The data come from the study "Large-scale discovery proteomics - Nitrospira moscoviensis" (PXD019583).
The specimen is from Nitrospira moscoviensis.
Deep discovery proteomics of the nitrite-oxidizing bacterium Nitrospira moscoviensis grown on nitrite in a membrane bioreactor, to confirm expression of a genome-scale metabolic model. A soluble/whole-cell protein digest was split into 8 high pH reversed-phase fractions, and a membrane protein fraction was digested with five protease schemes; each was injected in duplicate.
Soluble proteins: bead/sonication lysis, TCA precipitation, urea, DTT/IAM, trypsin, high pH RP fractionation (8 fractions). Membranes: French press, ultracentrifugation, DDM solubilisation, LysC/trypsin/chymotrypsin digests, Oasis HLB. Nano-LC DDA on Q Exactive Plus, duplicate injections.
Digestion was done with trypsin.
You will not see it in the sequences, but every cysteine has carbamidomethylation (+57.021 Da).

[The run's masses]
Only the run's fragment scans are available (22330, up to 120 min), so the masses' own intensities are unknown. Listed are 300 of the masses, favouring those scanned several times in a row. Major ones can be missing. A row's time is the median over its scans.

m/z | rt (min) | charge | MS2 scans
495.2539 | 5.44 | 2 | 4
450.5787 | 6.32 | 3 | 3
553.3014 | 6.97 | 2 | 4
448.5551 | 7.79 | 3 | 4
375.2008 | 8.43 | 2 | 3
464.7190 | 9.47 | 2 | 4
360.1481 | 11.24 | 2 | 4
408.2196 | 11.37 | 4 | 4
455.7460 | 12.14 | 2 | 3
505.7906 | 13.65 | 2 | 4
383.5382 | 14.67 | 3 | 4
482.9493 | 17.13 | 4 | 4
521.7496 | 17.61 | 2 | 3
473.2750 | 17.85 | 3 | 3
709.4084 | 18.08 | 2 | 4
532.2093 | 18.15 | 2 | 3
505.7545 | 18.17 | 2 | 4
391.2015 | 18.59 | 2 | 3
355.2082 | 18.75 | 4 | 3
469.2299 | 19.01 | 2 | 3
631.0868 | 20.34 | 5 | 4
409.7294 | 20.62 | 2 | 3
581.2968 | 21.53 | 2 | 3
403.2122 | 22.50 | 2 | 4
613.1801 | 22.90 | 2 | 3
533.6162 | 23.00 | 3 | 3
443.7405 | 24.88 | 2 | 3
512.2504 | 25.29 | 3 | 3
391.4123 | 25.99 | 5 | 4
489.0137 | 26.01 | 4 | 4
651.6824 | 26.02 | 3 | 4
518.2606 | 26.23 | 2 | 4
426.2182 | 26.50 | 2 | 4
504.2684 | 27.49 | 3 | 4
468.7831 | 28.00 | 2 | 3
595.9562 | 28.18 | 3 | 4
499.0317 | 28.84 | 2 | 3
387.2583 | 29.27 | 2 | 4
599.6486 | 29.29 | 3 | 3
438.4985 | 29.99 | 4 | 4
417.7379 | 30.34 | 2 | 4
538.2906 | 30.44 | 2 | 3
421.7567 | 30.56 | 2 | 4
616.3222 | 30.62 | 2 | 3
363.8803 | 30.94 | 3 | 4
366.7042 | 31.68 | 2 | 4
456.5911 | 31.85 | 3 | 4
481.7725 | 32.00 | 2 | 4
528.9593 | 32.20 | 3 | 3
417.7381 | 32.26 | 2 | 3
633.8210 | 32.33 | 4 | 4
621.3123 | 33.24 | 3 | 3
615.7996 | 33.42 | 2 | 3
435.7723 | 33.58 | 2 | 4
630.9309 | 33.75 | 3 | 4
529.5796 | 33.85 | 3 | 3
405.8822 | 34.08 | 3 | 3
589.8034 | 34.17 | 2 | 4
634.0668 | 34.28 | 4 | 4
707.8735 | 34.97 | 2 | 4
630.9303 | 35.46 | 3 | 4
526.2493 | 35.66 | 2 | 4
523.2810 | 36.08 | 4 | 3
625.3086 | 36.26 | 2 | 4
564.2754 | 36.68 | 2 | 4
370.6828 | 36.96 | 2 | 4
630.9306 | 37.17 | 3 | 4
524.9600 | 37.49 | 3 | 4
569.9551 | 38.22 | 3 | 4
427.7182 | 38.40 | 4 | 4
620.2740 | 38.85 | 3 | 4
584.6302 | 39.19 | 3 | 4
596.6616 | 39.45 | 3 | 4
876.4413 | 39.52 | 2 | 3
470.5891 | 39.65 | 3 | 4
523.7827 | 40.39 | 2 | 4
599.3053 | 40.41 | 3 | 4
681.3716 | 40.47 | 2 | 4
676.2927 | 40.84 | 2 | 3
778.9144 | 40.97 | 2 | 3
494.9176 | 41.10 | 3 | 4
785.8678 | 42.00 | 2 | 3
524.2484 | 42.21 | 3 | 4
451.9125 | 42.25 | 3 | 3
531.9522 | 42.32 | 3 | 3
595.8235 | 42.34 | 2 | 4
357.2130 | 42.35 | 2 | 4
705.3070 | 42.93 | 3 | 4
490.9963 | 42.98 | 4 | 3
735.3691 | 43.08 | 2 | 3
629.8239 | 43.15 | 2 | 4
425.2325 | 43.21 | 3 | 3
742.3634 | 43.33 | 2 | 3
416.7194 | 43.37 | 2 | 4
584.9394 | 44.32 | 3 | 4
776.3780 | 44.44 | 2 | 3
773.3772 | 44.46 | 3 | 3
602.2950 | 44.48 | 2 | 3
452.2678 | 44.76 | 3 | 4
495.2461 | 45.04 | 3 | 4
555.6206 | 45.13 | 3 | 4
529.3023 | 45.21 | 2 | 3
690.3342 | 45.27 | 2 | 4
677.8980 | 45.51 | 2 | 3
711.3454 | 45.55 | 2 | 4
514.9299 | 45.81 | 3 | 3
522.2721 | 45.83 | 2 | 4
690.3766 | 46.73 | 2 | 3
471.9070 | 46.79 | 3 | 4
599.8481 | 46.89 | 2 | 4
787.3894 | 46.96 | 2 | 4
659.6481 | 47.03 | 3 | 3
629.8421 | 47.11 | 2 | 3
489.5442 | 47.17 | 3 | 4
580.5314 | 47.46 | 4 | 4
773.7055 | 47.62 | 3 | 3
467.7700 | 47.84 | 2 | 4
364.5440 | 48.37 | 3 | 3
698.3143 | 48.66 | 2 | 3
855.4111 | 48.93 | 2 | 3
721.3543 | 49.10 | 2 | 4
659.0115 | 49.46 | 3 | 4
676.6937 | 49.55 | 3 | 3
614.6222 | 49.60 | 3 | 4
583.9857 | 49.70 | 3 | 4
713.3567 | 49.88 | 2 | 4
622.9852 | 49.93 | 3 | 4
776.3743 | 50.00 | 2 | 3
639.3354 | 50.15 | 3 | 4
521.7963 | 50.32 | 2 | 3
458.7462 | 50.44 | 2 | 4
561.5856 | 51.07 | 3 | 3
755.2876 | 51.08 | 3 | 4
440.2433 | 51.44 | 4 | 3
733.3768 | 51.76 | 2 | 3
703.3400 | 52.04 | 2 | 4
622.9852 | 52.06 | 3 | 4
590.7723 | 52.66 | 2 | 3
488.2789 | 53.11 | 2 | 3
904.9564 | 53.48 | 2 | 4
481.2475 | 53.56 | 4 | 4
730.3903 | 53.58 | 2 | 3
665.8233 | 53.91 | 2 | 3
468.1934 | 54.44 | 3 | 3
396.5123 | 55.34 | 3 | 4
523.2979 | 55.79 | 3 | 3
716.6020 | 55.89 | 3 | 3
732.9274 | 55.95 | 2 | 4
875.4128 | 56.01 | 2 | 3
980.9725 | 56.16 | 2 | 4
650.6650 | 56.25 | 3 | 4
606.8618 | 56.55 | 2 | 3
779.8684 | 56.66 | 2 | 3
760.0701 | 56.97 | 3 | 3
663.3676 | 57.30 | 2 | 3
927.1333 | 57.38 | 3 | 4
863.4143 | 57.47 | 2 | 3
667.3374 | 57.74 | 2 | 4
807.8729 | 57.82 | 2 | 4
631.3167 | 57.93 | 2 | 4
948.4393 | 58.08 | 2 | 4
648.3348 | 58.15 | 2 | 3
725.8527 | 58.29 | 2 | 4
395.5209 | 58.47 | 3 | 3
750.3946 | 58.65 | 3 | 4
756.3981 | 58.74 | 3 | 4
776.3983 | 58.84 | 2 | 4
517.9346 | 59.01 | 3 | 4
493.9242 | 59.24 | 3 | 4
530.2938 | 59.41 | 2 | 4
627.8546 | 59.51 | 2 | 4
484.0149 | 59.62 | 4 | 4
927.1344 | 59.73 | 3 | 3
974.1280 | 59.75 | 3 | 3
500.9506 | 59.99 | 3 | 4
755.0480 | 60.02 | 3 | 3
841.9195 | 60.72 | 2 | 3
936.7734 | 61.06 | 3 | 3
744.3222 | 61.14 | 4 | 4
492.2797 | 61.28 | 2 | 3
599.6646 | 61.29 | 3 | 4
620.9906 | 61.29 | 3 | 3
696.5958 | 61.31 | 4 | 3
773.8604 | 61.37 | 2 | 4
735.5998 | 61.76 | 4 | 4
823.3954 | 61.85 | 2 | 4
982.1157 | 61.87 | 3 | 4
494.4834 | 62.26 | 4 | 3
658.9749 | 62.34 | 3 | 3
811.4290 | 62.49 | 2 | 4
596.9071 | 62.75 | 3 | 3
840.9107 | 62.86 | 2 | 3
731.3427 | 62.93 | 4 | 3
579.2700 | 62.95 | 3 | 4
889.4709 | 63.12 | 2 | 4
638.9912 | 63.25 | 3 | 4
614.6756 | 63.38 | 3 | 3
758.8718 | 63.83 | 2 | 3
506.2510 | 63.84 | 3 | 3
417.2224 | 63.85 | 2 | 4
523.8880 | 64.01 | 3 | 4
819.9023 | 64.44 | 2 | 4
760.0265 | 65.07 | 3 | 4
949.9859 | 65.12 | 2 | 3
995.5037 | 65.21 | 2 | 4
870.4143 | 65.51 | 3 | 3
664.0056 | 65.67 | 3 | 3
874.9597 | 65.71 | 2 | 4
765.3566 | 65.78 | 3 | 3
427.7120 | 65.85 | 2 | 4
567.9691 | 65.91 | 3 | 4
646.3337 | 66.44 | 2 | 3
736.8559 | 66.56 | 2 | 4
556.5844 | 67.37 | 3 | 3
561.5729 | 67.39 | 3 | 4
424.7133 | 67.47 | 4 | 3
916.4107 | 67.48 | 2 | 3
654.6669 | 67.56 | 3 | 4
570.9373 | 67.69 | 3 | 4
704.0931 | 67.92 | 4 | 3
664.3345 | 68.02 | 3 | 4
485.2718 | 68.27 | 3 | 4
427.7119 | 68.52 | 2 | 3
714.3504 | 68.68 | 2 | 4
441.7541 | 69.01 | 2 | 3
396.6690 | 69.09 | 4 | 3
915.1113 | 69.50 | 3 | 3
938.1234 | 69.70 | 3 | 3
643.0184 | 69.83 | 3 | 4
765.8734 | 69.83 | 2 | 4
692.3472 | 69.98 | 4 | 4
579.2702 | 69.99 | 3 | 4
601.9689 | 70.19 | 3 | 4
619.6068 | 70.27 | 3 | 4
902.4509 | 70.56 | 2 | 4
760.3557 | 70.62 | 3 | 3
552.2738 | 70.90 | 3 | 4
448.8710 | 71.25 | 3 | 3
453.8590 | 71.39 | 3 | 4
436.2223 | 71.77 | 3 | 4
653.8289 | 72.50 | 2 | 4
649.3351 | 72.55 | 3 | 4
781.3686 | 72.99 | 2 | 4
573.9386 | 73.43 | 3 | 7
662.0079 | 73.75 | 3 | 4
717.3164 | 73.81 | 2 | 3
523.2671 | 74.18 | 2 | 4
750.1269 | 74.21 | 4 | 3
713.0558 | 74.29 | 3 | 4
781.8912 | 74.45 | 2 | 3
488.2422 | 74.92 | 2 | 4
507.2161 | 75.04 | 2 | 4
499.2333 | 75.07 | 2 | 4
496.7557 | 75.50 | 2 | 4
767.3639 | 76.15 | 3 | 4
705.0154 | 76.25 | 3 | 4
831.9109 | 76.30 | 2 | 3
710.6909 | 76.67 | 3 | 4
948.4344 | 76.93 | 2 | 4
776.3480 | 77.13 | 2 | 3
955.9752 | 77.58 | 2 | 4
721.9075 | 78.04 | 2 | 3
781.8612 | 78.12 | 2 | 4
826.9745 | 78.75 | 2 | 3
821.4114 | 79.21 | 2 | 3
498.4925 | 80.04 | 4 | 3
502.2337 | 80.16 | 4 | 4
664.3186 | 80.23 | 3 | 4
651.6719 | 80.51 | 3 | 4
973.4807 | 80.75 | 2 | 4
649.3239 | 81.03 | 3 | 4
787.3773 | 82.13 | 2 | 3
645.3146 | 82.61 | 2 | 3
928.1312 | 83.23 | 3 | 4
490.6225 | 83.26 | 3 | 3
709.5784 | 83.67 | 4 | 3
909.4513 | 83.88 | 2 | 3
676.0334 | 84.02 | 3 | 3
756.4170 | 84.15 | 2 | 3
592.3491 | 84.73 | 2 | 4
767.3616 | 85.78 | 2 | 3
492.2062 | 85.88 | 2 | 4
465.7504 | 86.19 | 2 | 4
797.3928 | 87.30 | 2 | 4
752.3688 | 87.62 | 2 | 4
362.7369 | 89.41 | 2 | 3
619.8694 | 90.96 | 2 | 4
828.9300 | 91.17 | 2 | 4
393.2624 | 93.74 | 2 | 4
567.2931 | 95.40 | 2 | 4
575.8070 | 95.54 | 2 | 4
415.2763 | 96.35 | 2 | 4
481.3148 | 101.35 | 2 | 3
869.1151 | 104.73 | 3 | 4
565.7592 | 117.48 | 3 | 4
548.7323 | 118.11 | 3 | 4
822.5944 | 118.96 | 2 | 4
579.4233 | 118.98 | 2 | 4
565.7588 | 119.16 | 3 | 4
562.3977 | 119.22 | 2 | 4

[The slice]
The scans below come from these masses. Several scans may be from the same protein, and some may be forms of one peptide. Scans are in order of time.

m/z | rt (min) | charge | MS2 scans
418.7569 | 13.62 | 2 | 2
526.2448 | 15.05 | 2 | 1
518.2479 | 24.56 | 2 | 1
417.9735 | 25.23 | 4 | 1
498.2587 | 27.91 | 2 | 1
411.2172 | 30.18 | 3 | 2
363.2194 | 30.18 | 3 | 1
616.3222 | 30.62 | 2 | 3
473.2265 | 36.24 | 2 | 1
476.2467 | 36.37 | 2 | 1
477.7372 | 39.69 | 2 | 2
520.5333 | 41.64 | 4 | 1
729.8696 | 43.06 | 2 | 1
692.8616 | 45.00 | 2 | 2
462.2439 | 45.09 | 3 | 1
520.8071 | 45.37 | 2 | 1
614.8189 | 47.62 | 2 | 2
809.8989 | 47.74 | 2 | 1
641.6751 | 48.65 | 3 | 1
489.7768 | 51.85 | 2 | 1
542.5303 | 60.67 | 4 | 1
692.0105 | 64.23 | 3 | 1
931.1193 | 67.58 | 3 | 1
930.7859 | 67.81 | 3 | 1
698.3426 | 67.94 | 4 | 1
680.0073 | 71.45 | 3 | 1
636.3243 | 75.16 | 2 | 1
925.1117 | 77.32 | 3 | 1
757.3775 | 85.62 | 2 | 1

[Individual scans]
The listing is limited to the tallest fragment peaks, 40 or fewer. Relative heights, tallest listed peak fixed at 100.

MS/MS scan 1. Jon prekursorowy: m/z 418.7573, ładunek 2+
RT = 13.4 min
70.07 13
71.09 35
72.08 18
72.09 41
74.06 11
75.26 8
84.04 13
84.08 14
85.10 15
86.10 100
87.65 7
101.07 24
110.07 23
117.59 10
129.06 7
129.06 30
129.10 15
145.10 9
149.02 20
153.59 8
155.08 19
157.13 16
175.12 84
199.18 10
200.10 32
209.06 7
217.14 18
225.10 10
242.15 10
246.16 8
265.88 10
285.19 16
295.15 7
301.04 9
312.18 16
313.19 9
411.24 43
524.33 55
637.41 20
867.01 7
Peptide call: AGALLVHR, confident
From: UDP-3-O-acylglucosamine N-acyltransferase (lpxD, A0A0K2GBE5)
What each peak is:
mz,ion
72.08,imm(V)
86.10,imm(L/I)
101.07,a2
110.07,imm(H)
129.06,b2
175.12,y1
200.10,b3
242.15,internal-GAL
285.19,a4
295.15,y2-NH3
312.18,y2
313.19,b4
411.24,y3
524.33,y4
637.41,y5

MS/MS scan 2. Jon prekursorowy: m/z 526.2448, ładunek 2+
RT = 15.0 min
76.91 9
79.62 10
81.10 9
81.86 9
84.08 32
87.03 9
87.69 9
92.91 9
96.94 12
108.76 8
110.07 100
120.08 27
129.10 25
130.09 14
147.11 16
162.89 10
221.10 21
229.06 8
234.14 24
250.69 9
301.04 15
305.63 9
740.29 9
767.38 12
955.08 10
Peptide call: HM(ox)GSLEFSK, fairly confident
From: Putative aminotransferase, PLP-dependent (yfdZ, A0A0K2GIQ6)
What each peak is:
mz,ion
84.08,imm(K-NH3)
110.07,imm(H)
120.08,imm(F)
129.10,y1-H2O
130.09,y1-NH3
147.11,y1
221.10,b2-CH4SO
234.14,y2
767.38,y7

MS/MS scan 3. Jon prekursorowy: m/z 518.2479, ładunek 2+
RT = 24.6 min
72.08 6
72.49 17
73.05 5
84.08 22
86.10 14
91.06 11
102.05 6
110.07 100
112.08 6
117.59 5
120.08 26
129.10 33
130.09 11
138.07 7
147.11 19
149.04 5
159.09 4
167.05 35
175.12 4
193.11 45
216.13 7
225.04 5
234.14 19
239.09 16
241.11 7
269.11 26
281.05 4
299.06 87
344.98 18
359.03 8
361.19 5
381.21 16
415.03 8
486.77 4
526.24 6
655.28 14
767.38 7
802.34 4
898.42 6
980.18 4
Compared with scan 2, this peptide measures about 15.99 Da lighter. Shared peaks include scan 2's y1, y2 and y7.
Peptide call: HMGSLEFSK, confident
From: Putative aminotransferase, PLP-dependent (yfdZ, A0A0K2GIQ6)
What each peak is:
mz,ion
84.08,imm(K-NH3)
86.10,imm(L/I)
102.05,imm(E)
110.07,imm(H)
120.08,imm(F)
129.10,y1-H2O
130.09,y1-NH3
147.11,y1
216.13,y2-H2O
234.14,y2
241.11,a2
269.11,b2
381.21,y3
526.24,b5
655.28,b6
767.38,y7
898.42,y8

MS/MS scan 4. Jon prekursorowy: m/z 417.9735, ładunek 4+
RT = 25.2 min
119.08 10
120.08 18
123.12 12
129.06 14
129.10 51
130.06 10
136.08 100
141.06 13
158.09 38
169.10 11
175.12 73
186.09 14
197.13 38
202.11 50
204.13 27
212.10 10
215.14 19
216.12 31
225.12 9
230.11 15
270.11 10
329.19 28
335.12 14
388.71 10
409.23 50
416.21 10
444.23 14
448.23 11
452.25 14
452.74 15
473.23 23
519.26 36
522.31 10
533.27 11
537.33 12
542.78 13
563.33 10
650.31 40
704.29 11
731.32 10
Peptide call: EITQLYQQQKPHR, fairly confident
From: 3-oxoacyl-[acyl-carrier-protein] synthase 2 (fabF, A0A0K2GCE9)
What each peak is:
mz,ion
136.08,imm(Y)
158.09,y1-NH3
175.12,y1
215.14,a2
225.12,b2-H2O
388.71,y6-NH3(2+)
409.23,y3
452.74,y7-NH3(2+)
537.33,y4
542.78,y8(2+)

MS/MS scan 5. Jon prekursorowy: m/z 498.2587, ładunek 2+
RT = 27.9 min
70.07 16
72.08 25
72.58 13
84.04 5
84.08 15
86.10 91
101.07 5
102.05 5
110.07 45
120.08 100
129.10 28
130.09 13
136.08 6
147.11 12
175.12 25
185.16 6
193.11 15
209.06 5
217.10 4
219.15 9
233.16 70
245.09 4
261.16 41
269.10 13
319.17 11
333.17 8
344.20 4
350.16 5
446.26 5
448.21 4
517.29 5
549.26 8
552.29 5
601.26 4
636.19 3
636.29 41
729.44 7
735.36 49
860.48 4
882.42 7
Peptide call: LFVSTEGSR, confident
From: TldD/PmbA family protein (NITMOv2_4831, A0A0K2GK14)
What each peak is:
mz,ion
72.08,imm(V)
84.04,imm(E-H2O)
86.10,imm(L/I)
102.05,imm(E)
120.08,imm(F)
175.12,y1
233.16,a2
261.16,b2
319.17,y3
448.21,y4
549.26,y5
636.29,y6
735.36,y7
882.42,y8

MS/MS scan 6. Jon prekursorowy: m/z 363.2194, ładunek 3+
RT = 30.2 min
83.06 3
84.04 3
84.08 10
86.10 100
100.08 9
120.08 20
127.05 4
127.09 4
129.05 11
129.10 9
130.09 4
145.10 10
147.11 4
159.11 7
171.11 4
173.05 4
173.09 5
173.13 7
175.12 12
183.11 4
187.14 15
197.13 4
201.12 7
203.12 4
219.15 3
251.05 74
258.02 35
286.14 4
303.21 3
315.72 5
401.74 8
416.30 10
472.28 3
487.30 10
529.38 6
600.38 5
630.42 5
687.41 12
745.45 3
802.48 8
Peptide call: ATLGDTIIKR, confident
From: UDP-3-O-acylglucosamine N-acyltransferase (lpxD, A0A0K2GBE5)
What each peak is:
mz,ion
84.08,imm(K-NH3)
86.10,imm(L/I)
145.10,a2
173.09,b2
175.12,y1
303.21,y2
315.72,y5(2+)
401.74,y7(2+)
416.30,y3
529.38,y4
630.42,y5
745.45,y6
802.48,y7
Probably mixed in: LGDLSISRPK (3+), giving y1 147.11, b2 171.11, b3 286.14, y4 487.30, y5 600.38, y6 687.41

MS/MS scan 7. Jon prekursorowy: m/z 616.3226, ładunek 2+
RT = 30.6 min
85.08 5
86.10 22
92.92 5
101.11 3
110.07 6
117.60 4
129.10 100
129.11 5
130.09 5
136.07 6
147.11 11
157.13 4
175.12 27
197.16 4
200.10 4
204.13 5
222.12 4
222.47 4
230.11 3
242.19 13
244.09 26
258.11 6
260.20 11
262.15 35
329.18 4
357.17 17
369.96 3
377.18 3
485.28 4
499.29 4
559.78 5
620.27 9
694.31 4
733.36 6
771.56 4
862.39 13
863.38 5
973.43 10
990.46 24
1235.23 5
Peptide call: IKQELGWDSR, confident
From: Putative UDP-glucose 4-epimerase (NITMOv2_4165, A0A0K2GHX0)
What each peak is:
mz,ion
86.10,imm(L/I)
101.11,imm(K)
129.11,imm(R)
175.12,y1
242.19,b2
262.15,y2
377.18,y3
499.29,b4
559.78,y9(2+)
620.27,y5
733.36,y6
862.39,y7
973.43,y8-NH3
990.46,y8

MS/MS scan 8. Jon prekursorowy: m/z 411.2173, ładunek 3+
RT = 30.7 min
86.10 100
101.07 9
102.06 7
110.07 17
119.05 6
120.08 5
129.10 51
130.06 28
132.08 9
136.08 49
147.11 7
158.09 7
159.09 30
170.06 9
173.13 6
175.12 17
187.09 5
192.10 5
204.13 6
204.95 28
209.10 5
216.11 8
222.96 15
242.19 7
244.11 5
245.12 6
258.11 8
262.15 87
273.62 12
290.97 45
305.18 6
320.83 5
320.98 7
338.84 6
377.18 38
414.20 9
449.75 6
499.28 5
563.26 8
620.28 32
The same neutral mass as scan 7, in a different charge state and at about the same time. Recurring here: scan 7's b2, b4, y1, y2, y3 and y5.
Peptide call: IKQELGWDSR, confident
From: Putative UDP-glucose 4-epimerase (NITMOv2_4165, A0A0K2GHX0)
What each peak is:
mz,ion
86.10,imm(L/I)
101.07,imm(Q)
102.06,imm(E)
158.09,y1-NH3
159.09,imm(W)
175.12,y1
216.11,internal-GW-CO
242.19,b2
244.11,internal-GW
245.12,y2-NH3
258.11,internal-QE
262.15,y2
273.62,y4-NH3(2+)
377.18,y3
499.28,b4
563.26,y4
620.28,y5

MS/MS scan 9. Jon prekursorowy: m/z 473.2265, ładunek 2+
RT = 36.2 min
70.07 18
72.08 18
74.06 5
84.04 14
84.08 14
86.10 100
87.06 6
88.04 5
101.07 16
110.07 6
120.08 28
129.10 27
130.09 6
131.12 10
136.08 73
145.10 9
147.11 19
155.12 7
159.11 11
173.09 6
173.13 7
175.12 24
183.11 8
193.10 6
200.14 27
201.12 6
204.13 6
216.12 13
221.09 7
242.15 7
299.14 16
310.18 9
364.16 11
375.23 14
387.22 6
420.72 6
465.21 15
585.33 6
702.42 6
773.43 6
Peptide call: YGFITCGK, confident
From: TldD/PmbA family protein (NITMOv2_4831, A0A0K2GK14)
What each peak is:
mz,ion
74.06,imm(T)
84.08,imm(K-NH3)
86.10,imm(L/I)
120.08,imm(F)
129.10,y1-H2O
130.09,y1-NH3
136.08,imm(Y)
147.11,y1
193.10,a2
204.13,y2
221.09,b2
364.16,y3
465.21,y4

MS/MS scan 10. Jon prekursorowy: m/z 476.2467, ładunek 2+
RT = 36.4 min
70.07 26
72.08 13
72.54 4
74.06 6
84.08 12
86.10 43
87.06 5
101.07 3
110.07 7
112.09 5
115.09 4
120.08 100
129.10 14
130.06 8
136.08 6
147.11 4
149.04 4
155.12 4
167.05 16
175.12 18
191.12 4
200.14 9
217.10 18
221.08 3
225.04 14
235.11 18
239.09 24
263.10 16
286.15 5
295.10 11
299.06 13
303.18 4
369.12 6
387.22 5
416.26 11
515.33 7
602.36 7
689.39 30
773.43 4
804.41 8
Peptide call: FDSSVLQR, confident
From: Argininosuccinate lyase (argH, A0A0K2G7A4)
What each peak is:
mz,ion
72.08,imm(V)
86.10,imm(L/I)
101.07,imm(Q)
112.09,imm(R-NH3)
120.08,imm(F)
175.12,y1
235.11,a2
263.10,b2
286.15,y2-NH3
303.18,y2
387.22,internal-SSVL
416.26,y3
515.33,y4
602.36,y5
689.39,y6
804.41,y7

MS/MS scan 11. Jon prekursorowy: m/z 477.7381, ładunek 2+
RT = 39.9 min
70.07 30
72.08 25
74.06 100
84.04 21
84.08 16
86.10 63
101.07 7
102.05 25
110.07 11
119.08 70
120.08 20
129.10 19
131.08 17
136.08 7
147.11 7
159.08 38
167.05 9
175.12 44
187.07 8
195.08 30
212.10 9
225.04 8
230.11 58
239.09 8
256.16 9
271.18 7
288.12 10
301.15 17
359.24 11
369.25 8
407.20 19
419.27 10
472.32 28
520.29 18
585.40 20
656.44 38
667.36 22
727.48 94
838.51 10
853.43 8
Peptide call: TGEFITMR, confident
From: Arginine--tRNA ligase (argS, A0A0K2GGE3)
What each peak is:
mz,ion
74.06,a1
84.04,imm(E-H2O)
86.10,imm(L/I)
102.05,imm(E)
120.08,imm(F)
131.08,a2
159.08,b2
175.12,y1
288.12,b3
407.20,y3
520.29,y4
667.36,y5
853.43,y7

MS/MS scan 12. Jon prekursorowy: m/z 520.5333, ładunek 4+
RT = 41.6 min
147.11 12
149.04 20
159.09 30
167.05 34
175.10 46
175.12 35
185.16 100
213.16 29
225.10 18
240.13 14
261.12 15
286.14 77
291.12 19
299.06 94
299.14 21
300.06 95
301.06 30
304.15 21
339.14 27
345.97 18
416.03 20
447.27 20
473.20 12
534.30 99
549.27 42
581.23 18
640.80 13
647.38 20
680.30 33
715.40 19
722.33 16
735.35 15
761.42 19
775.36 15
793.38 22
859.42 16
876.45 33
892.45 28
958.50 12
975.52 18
Peptide call: LVEEGHQVIVVDNLSSGKR, confident
From: Putative UDP-glucose 4-epimerase (NITMOv2_4165, A0A0K2GHX0)
What each peak is:
mz,ion
175.12,y1
185.16,a2
213.16,b2
447.27,y4
534.30,y5
647.38,y6
761.42,y7
775.36,b7-H2O
793.38,b7
859.42,y8-NH3
876.45,y8
892.45,b8
958.50,y9-NH3
975.52,y9

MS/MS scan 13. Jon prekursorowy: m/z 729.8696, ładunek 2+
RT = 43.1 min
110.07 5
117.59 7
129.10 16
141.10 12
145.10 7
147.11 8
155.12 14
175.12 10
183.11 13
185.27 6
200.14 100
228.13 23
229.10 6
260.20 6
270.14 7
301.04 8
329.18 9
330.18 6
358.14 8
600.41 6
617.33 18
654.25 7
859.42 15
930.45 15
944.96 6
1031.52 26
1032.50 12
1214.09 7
Peptide call: no peptide assigned

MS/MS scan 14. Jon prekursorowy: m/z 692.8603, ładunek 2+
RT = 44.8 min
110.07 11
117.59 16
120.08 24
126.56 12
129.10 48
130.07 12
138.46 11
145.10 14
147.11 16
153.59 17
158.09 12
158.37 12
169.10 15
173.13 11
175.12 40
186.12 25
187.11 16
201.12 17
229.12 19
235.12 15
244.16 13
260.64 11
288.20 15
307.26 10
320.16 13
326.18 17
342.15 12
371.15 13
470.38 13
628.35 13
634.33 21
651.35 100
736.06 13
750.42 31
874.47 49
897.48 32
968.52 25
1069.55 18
Peptide call: VSETAFVPHELR, confident
From: Uncharacterized protein (NITMOv2_0909, A0A0K2G8Q7)
What each peak is:
mz,ion
110.07,imm(H)
120.08,imm(F)
158.09,y1-NH3
169.10,b2-H2O
175.12,y1
187.11,b2
235.12,internal-PH
288.20,y2
320.16,internal-TAF
634.33,y5-NH3
651.35,y5
750.42,y6
897.48,y7
968.52,y8
1069.55,y9

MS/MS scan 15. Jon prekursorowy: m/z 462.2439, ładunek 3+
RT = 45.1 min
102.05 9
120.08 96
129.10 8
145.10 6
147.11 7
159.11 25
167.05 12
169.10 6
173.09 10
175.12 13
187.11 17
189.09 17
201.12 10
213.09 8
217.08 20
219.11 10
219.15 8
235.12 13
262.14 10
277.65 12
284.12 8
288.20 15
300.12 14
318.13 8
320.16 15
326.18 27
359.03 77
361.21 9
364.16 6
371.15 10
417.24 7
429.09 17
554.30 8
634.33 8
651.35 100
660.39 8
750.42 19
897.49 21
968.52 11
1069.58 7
The same neutral mass as scan 14, at another charge and at about the same time. Recurring here: scan 14's b2, y1, y2, y5, y6, y7 and y8.
Peptide call: VSETAFVPHELR, confident
From: Uncharacterized protein (NITMOv2_0909, A0A0K2G8Q7)
What each peak is:
mz,ion
102.05,imm(E)
120.08,imm(F)
145.10,internal-TA-CO
159.11,a2
169.10,b2-H2O
173.09,internal-TA
175.12,y1
187.11,b2
189.09,internal-SE-CO
217.08,internal-SE
219.11,internal-AF
235.12,internal-PH
277.65,y4(2+)
288.20,y2
300.12,internal-SET-H2O
318.13,internal-SET
320.16,internal-TAF
326.18,y5(2+)
364.16,internal-PHE
417.24,y3
554.30,y4
634.33,y5-NH3
651.35,y5
750.42,y6
897.49,y7
968.52,y8
1069.58,y9

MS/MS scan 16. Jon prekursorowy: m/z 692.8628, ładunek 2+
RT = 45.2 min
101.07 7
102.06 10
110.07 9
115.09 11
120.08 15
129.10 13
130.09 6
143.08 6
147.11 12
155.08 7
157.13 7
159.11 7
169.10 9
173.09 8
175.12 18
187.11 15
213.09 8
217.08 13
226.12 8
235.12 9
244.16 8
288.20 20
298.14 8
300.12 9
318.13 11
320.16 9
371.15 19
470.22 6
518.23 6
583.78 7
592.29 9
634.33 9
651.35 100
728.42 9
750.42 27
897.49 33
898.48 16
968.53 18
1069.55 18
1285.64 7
Same neutral mass as scan 15, in a different charge state and at about the same time. Recurring here: that scan's b2, y1, y2, y5, y6, y7 and y8.
Peptide call: VSETAFVPHELR, confident
From: Uncharacterized protein (NITMOv2_0909, A0A0K2G8Q7)
What each peak is:
mz,ion
102.06,imm(E)
110.07,imm(H)
120.08,imm(F)
155.08,internal-TA-H2O
159.11,a2
169.10,b2-H2O
173.09,internal-TA
175.12,y1
187.11,b2
217.08,internal-SE
235.12,internal-PH
288.20,y2
298.14,b3-H2O
300.12,internal-SET-H2O
318.13,internal-SET
320.16,internal-TAF
470.22,b5-H2O
634.33,y5-NH3
651.35,y5
750.42,y6
897.49,y7
968.53,y8
1285.64,y11

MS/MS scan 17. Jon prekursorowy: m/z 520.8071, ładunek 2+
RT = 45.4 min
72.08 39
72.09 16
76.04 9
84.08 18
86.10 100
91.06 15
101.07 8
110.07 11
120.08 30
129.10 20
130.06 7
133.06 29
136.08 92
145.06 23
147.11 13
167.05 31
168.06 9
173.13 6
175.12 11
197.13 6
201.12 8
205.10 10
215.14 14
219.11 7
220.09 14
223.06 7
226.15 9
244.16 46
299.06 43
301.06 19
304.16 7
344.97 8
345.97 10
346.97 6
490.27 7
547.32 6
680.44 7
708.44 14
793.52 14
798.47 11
Peptide call: IEIRPVISGG, confident
From: Putative Thiamine biosynthesis protein ThiS (NITMOv2_3748, A0A0K2GH15)
What each peak is:
mz,ion
72.08,imm(V)
76.04,y1
86.10,imm(L/I)
133.06,y2
215.14,a2
220.09,y3
680.44,a6
708.44,b6
798.47,y8

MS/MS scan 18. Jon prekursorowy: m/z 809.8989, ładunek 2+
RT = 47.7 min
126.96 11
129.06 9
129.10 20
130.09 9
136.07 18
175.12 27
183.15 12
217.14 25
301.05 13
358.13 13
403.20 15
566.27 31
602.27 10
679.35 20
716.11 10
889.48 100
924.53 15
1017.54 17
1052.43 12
Peptide call: MLNNEQPIIYGNGR, fairly confident
From: Putative UDP-glucose 4-epimerase (NITMOv2_4165, A0A0K2GHX0)
What each peak is:
mz,ion
136.07,imm(Y)
175.12,y1
217.14,a2
358.13,internal-NNE
403.20,y4
566.27,y5
602.27,b5
679.35,y6
889.48,y8
1017.54,y9

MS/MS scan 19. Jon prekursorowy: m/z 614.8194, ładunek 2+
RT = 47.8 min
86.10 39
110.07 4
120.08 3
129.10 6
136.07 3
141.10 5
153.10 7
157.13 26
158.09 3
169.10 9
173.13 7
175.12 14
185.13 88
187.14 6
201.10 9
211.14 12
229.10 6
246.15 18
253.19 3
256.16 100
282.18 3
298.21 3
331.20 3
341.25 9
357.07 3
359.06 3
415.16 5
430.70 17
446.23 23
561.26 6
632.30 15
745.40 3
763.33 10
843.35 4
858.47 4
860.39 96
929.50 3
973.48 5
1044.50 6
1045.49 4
Peptide call: LAALPMADAEAR, confident
From: Arginine--tRNA ligase (argS, A0A0K2GGE3)
What each peak is:
mz,ion
86.10,imm(L/I)
157.13,a2
158.09,y1-NH3
175.12,y1
185.13,b2
201.10,internal-PM-CO
211.14,internal-LP
229.10,internal-PM
246.15,y2
256.16,b3
282.18,internal-ALP
415.16,internal-PMAD
430.70,y8(2+)
446.23,y4
561.26,y5
632.30,y6
763.33,y7
843.35,y8-NH3
860.39,y8
973.48,y9
1044.50,y10

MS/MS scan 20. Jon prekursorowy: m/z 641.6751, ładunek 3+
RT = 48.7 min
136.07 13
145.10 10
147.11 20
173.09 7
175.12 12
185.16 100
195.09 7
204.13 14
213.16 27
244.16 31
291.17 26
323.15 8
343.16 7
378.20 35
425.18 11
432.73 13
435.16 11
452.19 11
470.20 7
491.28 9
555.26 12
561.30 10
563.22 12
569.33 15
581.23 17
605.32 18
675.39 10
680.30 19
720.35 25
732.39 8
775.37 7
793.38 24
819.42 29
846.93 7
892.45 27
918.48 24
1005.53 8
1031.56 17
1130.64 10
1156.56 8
Compared with scan 12, this peptide measures about 156.10 Da lighter. The peaks in common include scan 12's b2, b7 and b8. Moved by the same mass: scan 12's y4 to 291.17 (y3 here), y5 to 378.20 (y4 here), y6 to 491.28 (y5 here), y7 to 605.32 (y6 here), y8 to 720.35 (y7 here).
Peptide call: LVEEGHQVIVVDNLSSGK, confident
From: Putative UDP-glucose 4-epimerase (NITMOv2_4165, A0A0K2GHX0)
What each peak is:
mz,ion
147.11,y1
185.16,a2
195.09,internal-GH
204.13,y2
213.16,b2
291.17,y3
323.15,internal-GHQ
343.16,internal-DNL
378.20,y4
452.19,internal-EGHQ
491.28,y5
605.32,y6
720.35,y7
775.37,b7-H2O
793.38,b7
819.42,y8
846.93,y16-H2O(2+)
892.45,b8
918.48,y9
1005.53,b9
1031.56,y10
1130.64,y11

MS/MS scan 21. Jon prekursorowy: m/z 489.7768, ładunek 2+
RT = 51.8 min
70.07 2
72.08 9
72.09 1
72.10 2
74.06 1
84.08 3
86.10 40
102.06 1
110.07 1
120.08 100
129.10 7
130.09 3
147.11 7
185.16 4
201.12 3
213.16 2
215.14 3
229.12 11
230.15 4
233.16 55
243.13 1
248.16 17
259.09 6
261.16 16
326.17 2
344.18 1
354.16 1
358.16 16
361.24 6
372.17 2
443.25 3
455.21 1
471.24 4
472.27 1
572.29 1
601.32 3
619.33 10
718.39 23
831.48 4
Peptide call: FLVEEITK, confident
From: STAS domain-containing protein (NITMOv2_0023, A0A0K2G7B0)
What each peak is:
mz,ion
72.08,imm(V)
74.06,imm(T)
84.08,imm(K-NH3)
86.10,imm(L/I)
102.06,imm(E)
120.08,imm(F)
129.10,y1-H2O
130.09,y1-NH3
147.11,y1
185.16,internal-LV-CO
201.12,internal-VE-CO
213.16,internal-LV
215.14,internal-IT
229.12,internal-VE
230.15,y2-H2O
233.16,a2
243.13,internal-EI
248.16,y2
259.09,internal-EE
261.16,b2
326.17,internal-EIT-H2O
344.18,internal-EIT
354.16,internal-EEI-H2O
358.16,internal-VEE
361.24,y3
372.17,internal-EEI
471.24,internal-LVEE
601.32,y5-H2O
619.33,y5
718.39,y6
831.48,y7

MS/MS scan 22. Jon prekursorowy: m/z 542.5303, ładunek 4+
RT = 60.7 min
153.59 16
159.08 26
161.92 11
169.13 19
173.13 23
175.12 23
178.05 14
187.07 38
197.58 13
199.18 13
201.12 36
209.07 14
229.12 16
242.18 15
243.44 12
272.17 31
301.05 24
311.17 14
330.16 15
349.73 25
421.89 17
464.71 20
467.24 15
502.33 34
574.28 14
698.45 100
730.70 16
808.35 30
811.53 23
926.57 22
Peptide call: GSFKGESDFGEVDLPVGGLKK selected as M+1, fairly confident
From: Uncharacterized protein (NITMOv2_0909, A0A0K2G8Q7)
What each peak is:
mz,ion
349.73,y7(2+)
502.33,y5
698.45,y7
808.35,b8
811.53,y8
926.57,y9

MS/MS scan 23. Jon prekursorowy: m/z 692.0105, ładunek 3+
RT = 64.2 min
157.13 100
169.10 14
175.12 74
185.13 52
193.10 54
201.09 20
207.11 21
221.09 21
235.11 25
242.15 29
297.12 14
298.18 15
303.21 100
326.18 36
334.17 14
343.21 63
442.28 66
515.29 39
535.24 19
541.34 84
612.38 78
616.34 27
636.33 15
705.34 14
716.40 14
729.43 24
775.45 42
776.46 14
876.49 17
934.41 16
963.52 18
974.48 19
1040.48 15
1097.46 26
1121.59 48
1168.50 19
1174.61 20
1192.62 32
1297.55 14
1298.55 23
Peptide call: ALGYEANYAGTSFLTPDKR, confident
From: TldD/PmbA family protein (NITMOv2_4831, A0A0K2GK14)
What each peak is:
mz,ion
157.13,a2
175.12,y1
185.13,b2
193.10,internal-GY-CO
201.09,internal-EA
207.11,internal-YA-CO
221.09,internal-GY
235.11,internal-YA
242.15,b3
303.21,y2
334.17,internal-LGY
515.29,y4
616.34,y5
729.43,y6
876.49,y7
963.52,y8
1121.59,y10
1174.61,y11-H2O
1192.62,y11
Probably mixed in: FTGYHVDGGYAEYAVVPAR (3+), giving y3 343.21, y4 442.28, y5 541.34, y6 612.38, b6 705.34, y7 775.45, b10 1097.46, b11 1168.50, b12 1297.55

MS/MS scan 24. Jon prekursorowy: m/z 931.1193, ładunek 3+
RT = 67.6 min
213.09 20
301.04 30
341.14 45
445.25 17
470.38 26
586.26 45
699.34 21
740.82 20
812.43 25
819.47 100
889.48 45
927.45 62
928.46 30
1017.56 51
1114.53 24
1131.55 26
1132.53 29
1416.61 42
Peptide call: QRGEDIIDFGMGNPDQPTPPHIVEK selected as M+1, fairly confident
From: Putative aminotransferase, PLP-dependent (yfdZ, A0A0K2GIQ6)
What each peak is:
mz,ion
213.09,internal-PD
341.14,internal-PDQ
445.25,internal-PPHI
586.26,b5
699.34,b6
812.43,b7
819.47,y7
927.45,b8
1017.56,y9
1114.53,b10-NH3
1131.55,b10
1416.61,b13-NH3

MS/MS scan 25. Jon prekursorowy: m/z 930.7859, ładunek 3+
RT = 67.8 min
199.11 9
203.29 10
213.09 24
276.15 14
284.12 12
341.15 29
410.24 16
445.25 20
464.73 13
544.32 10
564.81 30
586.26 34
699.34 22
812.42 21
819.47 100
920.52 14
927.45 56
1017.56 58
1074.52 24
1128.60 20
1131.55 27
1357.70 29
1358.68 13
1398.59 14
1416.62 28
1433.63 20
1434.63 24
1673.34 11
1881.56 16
Peptide call: QRGEDIIDFGMGNPDQPTPPHIVEK, fairly confident
From: Putative aminotransferase, PLP-dependent (yfdZ, A0A0K2GIQ6)
What each peak is:
mz,ion
199.11,internal-PT
213.09,internal-PD
276.15,y2
341.15,internal-PDQ
410.24,y7(2+)
445.25,internal-PPHI
544.32,internal-PPHIV
564.81,y10-NH3(2+)
586.26,b5
699.34,b6
812.42,b7
819.47,y7
920.52,y8
927.45,b8
1017.56,y9
1074.52,b9
1128.60,y10-NH3
1131.55,b10
1357.70,y12
1416.62,b13-NH3
1433.63,b13
1434.63,b13+i

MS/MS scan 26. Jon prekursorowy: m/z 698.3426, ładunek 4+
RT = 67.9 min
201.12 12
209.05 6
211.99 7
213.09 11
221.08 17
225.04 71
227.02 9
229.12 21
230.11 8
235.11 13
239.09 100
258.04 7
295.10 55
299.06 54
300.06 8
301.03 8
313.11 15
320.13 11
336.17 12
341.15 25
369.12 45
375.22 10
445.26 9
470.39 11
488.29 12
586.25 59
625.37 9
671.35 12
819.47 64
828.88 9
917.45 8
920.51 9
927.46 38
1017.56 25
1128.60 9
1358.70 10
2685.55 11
The same neutral mass as scan 25, at another charge and at about the same time. Shared peaks include scan 25's b5, b8, y7, y8 and y9.
Peptide call: QRGEDIIDFGMGNPDQPTPPHIVEK, fairly confident
From: Putative aminotransferase, PLP-dependent (yfdZ, A0A0K2GIQ6)
What each peak is:
mz,ion
341.15,internal-PDQ
375.22,y3
445.26,internal-PPHI
586.25,b5
625.37,y5
819.47,y7
920.51,y8
927.46,b8
1017.56,y9
1128.60,y10-NH3

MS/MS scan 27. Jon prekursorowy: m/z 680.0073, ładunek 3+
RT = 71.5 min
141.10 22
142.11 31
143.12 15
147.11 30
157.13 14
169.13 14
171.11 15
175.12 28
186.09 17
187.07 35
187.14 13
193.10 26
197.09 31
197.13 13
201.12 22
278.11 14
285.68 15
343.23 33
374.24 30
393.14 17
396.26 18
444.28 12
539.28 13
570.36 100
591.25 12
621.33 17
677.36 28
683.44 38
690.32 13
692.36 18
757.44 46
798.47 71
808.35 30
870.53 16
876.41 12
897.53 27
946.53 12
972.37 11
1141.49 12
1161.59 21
Peptide call: GSFKGESDFGEVDLPVGGLK, fairly confident
From: Uncharacterized protein (NITMOv2_0909, A0A0K2G8Q7)
What each peak is:
mz,ion
147.11,y1
285.68,y6(2+)
374.24,y4
570.36,y6
683.44,y7
798.47,y8
808.35,b8
897.53,y9

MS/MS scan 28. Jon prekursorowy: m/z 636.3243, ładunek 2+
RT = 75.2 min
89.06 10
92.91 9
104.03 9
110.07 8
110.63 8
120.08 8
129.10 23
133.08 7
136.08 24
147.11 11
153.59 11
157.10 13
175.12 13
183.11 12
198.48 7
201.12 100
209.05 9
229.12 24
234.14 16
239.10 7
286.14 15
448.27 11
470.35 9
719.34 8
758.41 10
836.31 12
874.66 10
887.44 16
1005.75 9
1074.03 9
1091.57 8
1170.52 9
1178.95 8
Peptide call: DIGVEFYTLSK, confident
From: Putative aminotransferase, PLP-dependent (yfdZ, A0A0K2GIQ6)
What each peak is:
mz,ion
120.08,imm(F)
129.10,y1-H2O
136.08,imm(Y)
147.11,y1
157.10,internal-GV
201.12,a2
229.12,b2
234.14,y2
286.14,b3
448.27,y4
758.41,y6
887.44,y7

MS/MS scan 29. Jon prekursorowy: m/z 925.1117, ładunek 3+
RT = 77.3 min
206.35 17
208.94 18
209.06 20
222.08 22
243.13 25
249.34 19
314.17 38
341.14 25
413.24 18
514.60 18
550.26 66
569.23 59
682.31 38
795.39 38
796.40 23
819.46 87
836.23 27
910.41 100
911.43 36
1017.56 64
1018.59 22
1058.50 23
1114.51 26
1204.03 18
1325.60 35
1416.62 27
Relative to scan 25, this peptide measures about 17.02 Da lighter. The peaks in common include scan 25's y7 and y9. Moved by the same mass: that scan's b5 to 569.23, b6 to 682.31, b7 to 795.39, b8 to 910.41, b10 to 1114.51.
Peptide call: (pyro)-QRGEDIIDFGMGNPDQPTPPHIVEK, fairly confident
From: Putative aminotransferase, PLP-dependent (yfdZ, A0A0K2GIQ6)
What each peak is:
mz,ion
341.14,internal-PDQ
569.23,b5
682.31,b6
795.39,b7
819.46,y7
910.41,b8
1017.56,y9
1114.51,b10
1416.62,b13
Probably mixed in: IEAVLAEANQYVPYDR (2+), giving b2 243.13, b3 314.17, b4 413.24, y4 550.26, y11 1325.60

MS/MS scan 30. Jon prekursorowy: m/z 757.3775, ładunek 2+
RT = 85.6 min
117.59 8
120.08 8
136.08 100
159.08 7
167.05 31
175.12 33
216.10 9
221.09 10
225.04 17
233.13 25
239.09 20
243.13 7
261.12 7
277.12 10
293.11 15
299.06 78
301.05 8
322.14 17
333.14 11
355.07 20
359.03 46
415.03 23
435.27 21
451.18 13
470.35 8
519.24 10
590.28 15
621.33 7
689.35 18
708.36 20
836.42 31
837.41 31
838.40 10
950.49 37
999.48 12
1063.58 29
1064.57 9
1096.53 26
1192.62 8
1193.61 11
Peptide call: TGYELIESADFLR, confident
From: TldD/PmbA family protein (NITMOv2_4831, A0A0K2GK14)
What each peak is:
mz,ion
120.08,imm(F)
136.08,imm(Y)
159.08,b2
175.12,y1
221.09,internal-GY
243.13,internal-EL
293.11,internal-YE
322.14,b3
435.27,y3
451.18,b4
621.33,y5
708.36,y6
837.41,y7
950.49,y8
1063.58,y9
1192.62,y10

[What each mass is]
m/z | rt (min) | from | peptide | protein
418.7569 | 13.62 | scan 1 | AGALLVHR | lpxD
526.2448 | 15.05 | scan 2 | HM(ox)GSLEFSK | yfdZ
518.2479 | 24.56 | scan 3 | HMGSLEFSK | yfdZ
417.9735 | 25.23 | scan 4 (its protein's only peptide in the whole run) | EITQLYQQQKPHR | fabF (rests on one peptide)
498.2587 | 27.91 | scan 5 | LFVSTEGSR | TldD/PmbA family protein (A0A0K2GK14)
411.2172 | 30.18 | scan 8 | IKQELGWDSR | Putative UDP-glucose 4-epimerase (A0A0K2GHX0)
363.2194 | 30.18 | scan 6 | ATLGDTIIKR | lpxD
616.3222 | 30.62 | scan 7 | IKQELGWDSR | Putative UDP-glucose 4-epimerase (A0A0K2GHX0)
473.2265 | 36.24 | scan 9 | YGFITCGK | TldD/PmbA family protein (A0A0K2GK14)
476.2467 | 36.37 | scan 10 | FDSSVLQR | argH
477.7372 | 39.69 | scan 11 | TGEFITMR | argS
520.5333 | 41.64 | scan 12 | LVEEGHQVIVVDNLSSGKR | Putative UDP-glucose 4-epimerase (A0A0K2GHX0)
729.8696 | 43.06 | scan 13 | unknown | -
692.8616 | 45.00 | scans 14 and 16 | VSETAFVPHELR | Uncharacterized protein (A0A0K2G8Q7)
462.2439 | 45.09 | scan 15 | VSETAFVPHELR | Uncharacterized protein (A0A0K2G8Q7)
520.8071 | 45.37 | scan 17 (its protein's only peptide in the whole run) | IEIRPVISGG | Putative Thiamine biosynthesis protein ThiS (A0A0K2GH15) (rests on one peptide)
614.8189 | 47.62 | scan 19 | LAALPMADAEAR | argS
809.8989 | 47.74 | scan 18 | MLNNEQPIIYGNGR | Putative UDP-glucose 4-epimerase (A0A0K2GHX0)
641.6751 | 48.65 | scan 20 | LVEEGHQVIVVDNLSSGK | Putative UDP-glucose 4-epimerase (A0A0K2GHX0)
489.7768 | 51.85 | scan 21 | FLVEEITK | STAS domain-containing protein (A0A0K2G7B0)
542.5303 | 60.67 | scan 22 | GSFKGESDFGEVDLPVGGLKK selected as M+1 | Uncharacterized protein (A0A0K2G8Q7)
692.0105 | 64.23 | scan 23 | ALGYEANYAGTSFLTPDKR | TldD/PmbA family protein (A0A0K2GK14)
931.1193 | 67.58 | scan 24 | QRGEDIIDFGMGNPDQPTPPHIVEK selected as M+1 | yfdZ
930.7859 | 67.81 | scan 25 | QRGEDIIDFGMGNPDQPTPPHIVEK | yfdZ
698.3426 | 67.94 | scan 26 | QRGEDIIDFGMGNPDQPTPPHIVEK | yfdZ
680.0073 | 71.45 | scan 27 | GSFKGESDFGEVDLPVGGLK | Uncharacterized protein (A0A0K2G8Q7)
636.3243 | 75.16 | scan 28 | DIGVEFYTLSK | yfdZ
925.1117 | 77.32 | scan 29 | (pyro)-QRGEDIIDFGMGNPDQPTPPHIVEK | yfdZ
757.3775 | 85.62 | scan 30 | TGYELIESADFLR | TldD/PmbA family protein (A0A0K2GK14)

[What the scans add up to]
- Scans 1 and 6: 2 peptides of UDP-3-O-acylglucosamine N-acyltransferase (lpxD, A0A0K2GBE5). These scans cover residues 62-69 and 223-232 of its 363 residues.
- Scans 2, 3, 24, 25, 26, 28 and 29: 3 peptides of Putative aminotransferase, PLP-dependent (yfdZ, A0A0K2GIQ6). These scans cover residues 30-54, 231-241 and 337-345 of its 398 residues.
- Scans 5, 9, 23 and 30: 4 peptides of TldD/PmbA family protein (NITMOv2_4831, A0A0K2GK14). These scans cover residues 160-168, 202-214, 263-281 and 448-455 of its 484 residues.
- Scans 7, 8, 12, 18 and 20: 4 peptides of Putative UDP-glucose 4-epimerase (NITMOv2_4165, A0A0K2GHX0). These scans cover residues 20-38, 192-205 and 279-288 of its 307 residues.
- Scans 11 and 19: 2 peptides of Arginine--tRNA ligase (argS, A0A0K2GGE3). These scans cover residues 227-238 and 392-399 of its 576 residues.
- Scans 14, 15, 16, 22 and 27: 3 peptides of Uncharacterized protein (NITMOv2_0909, A0A0K2G8Q7). These scans cover residues 62-73 and 125-145 of its 149 residues.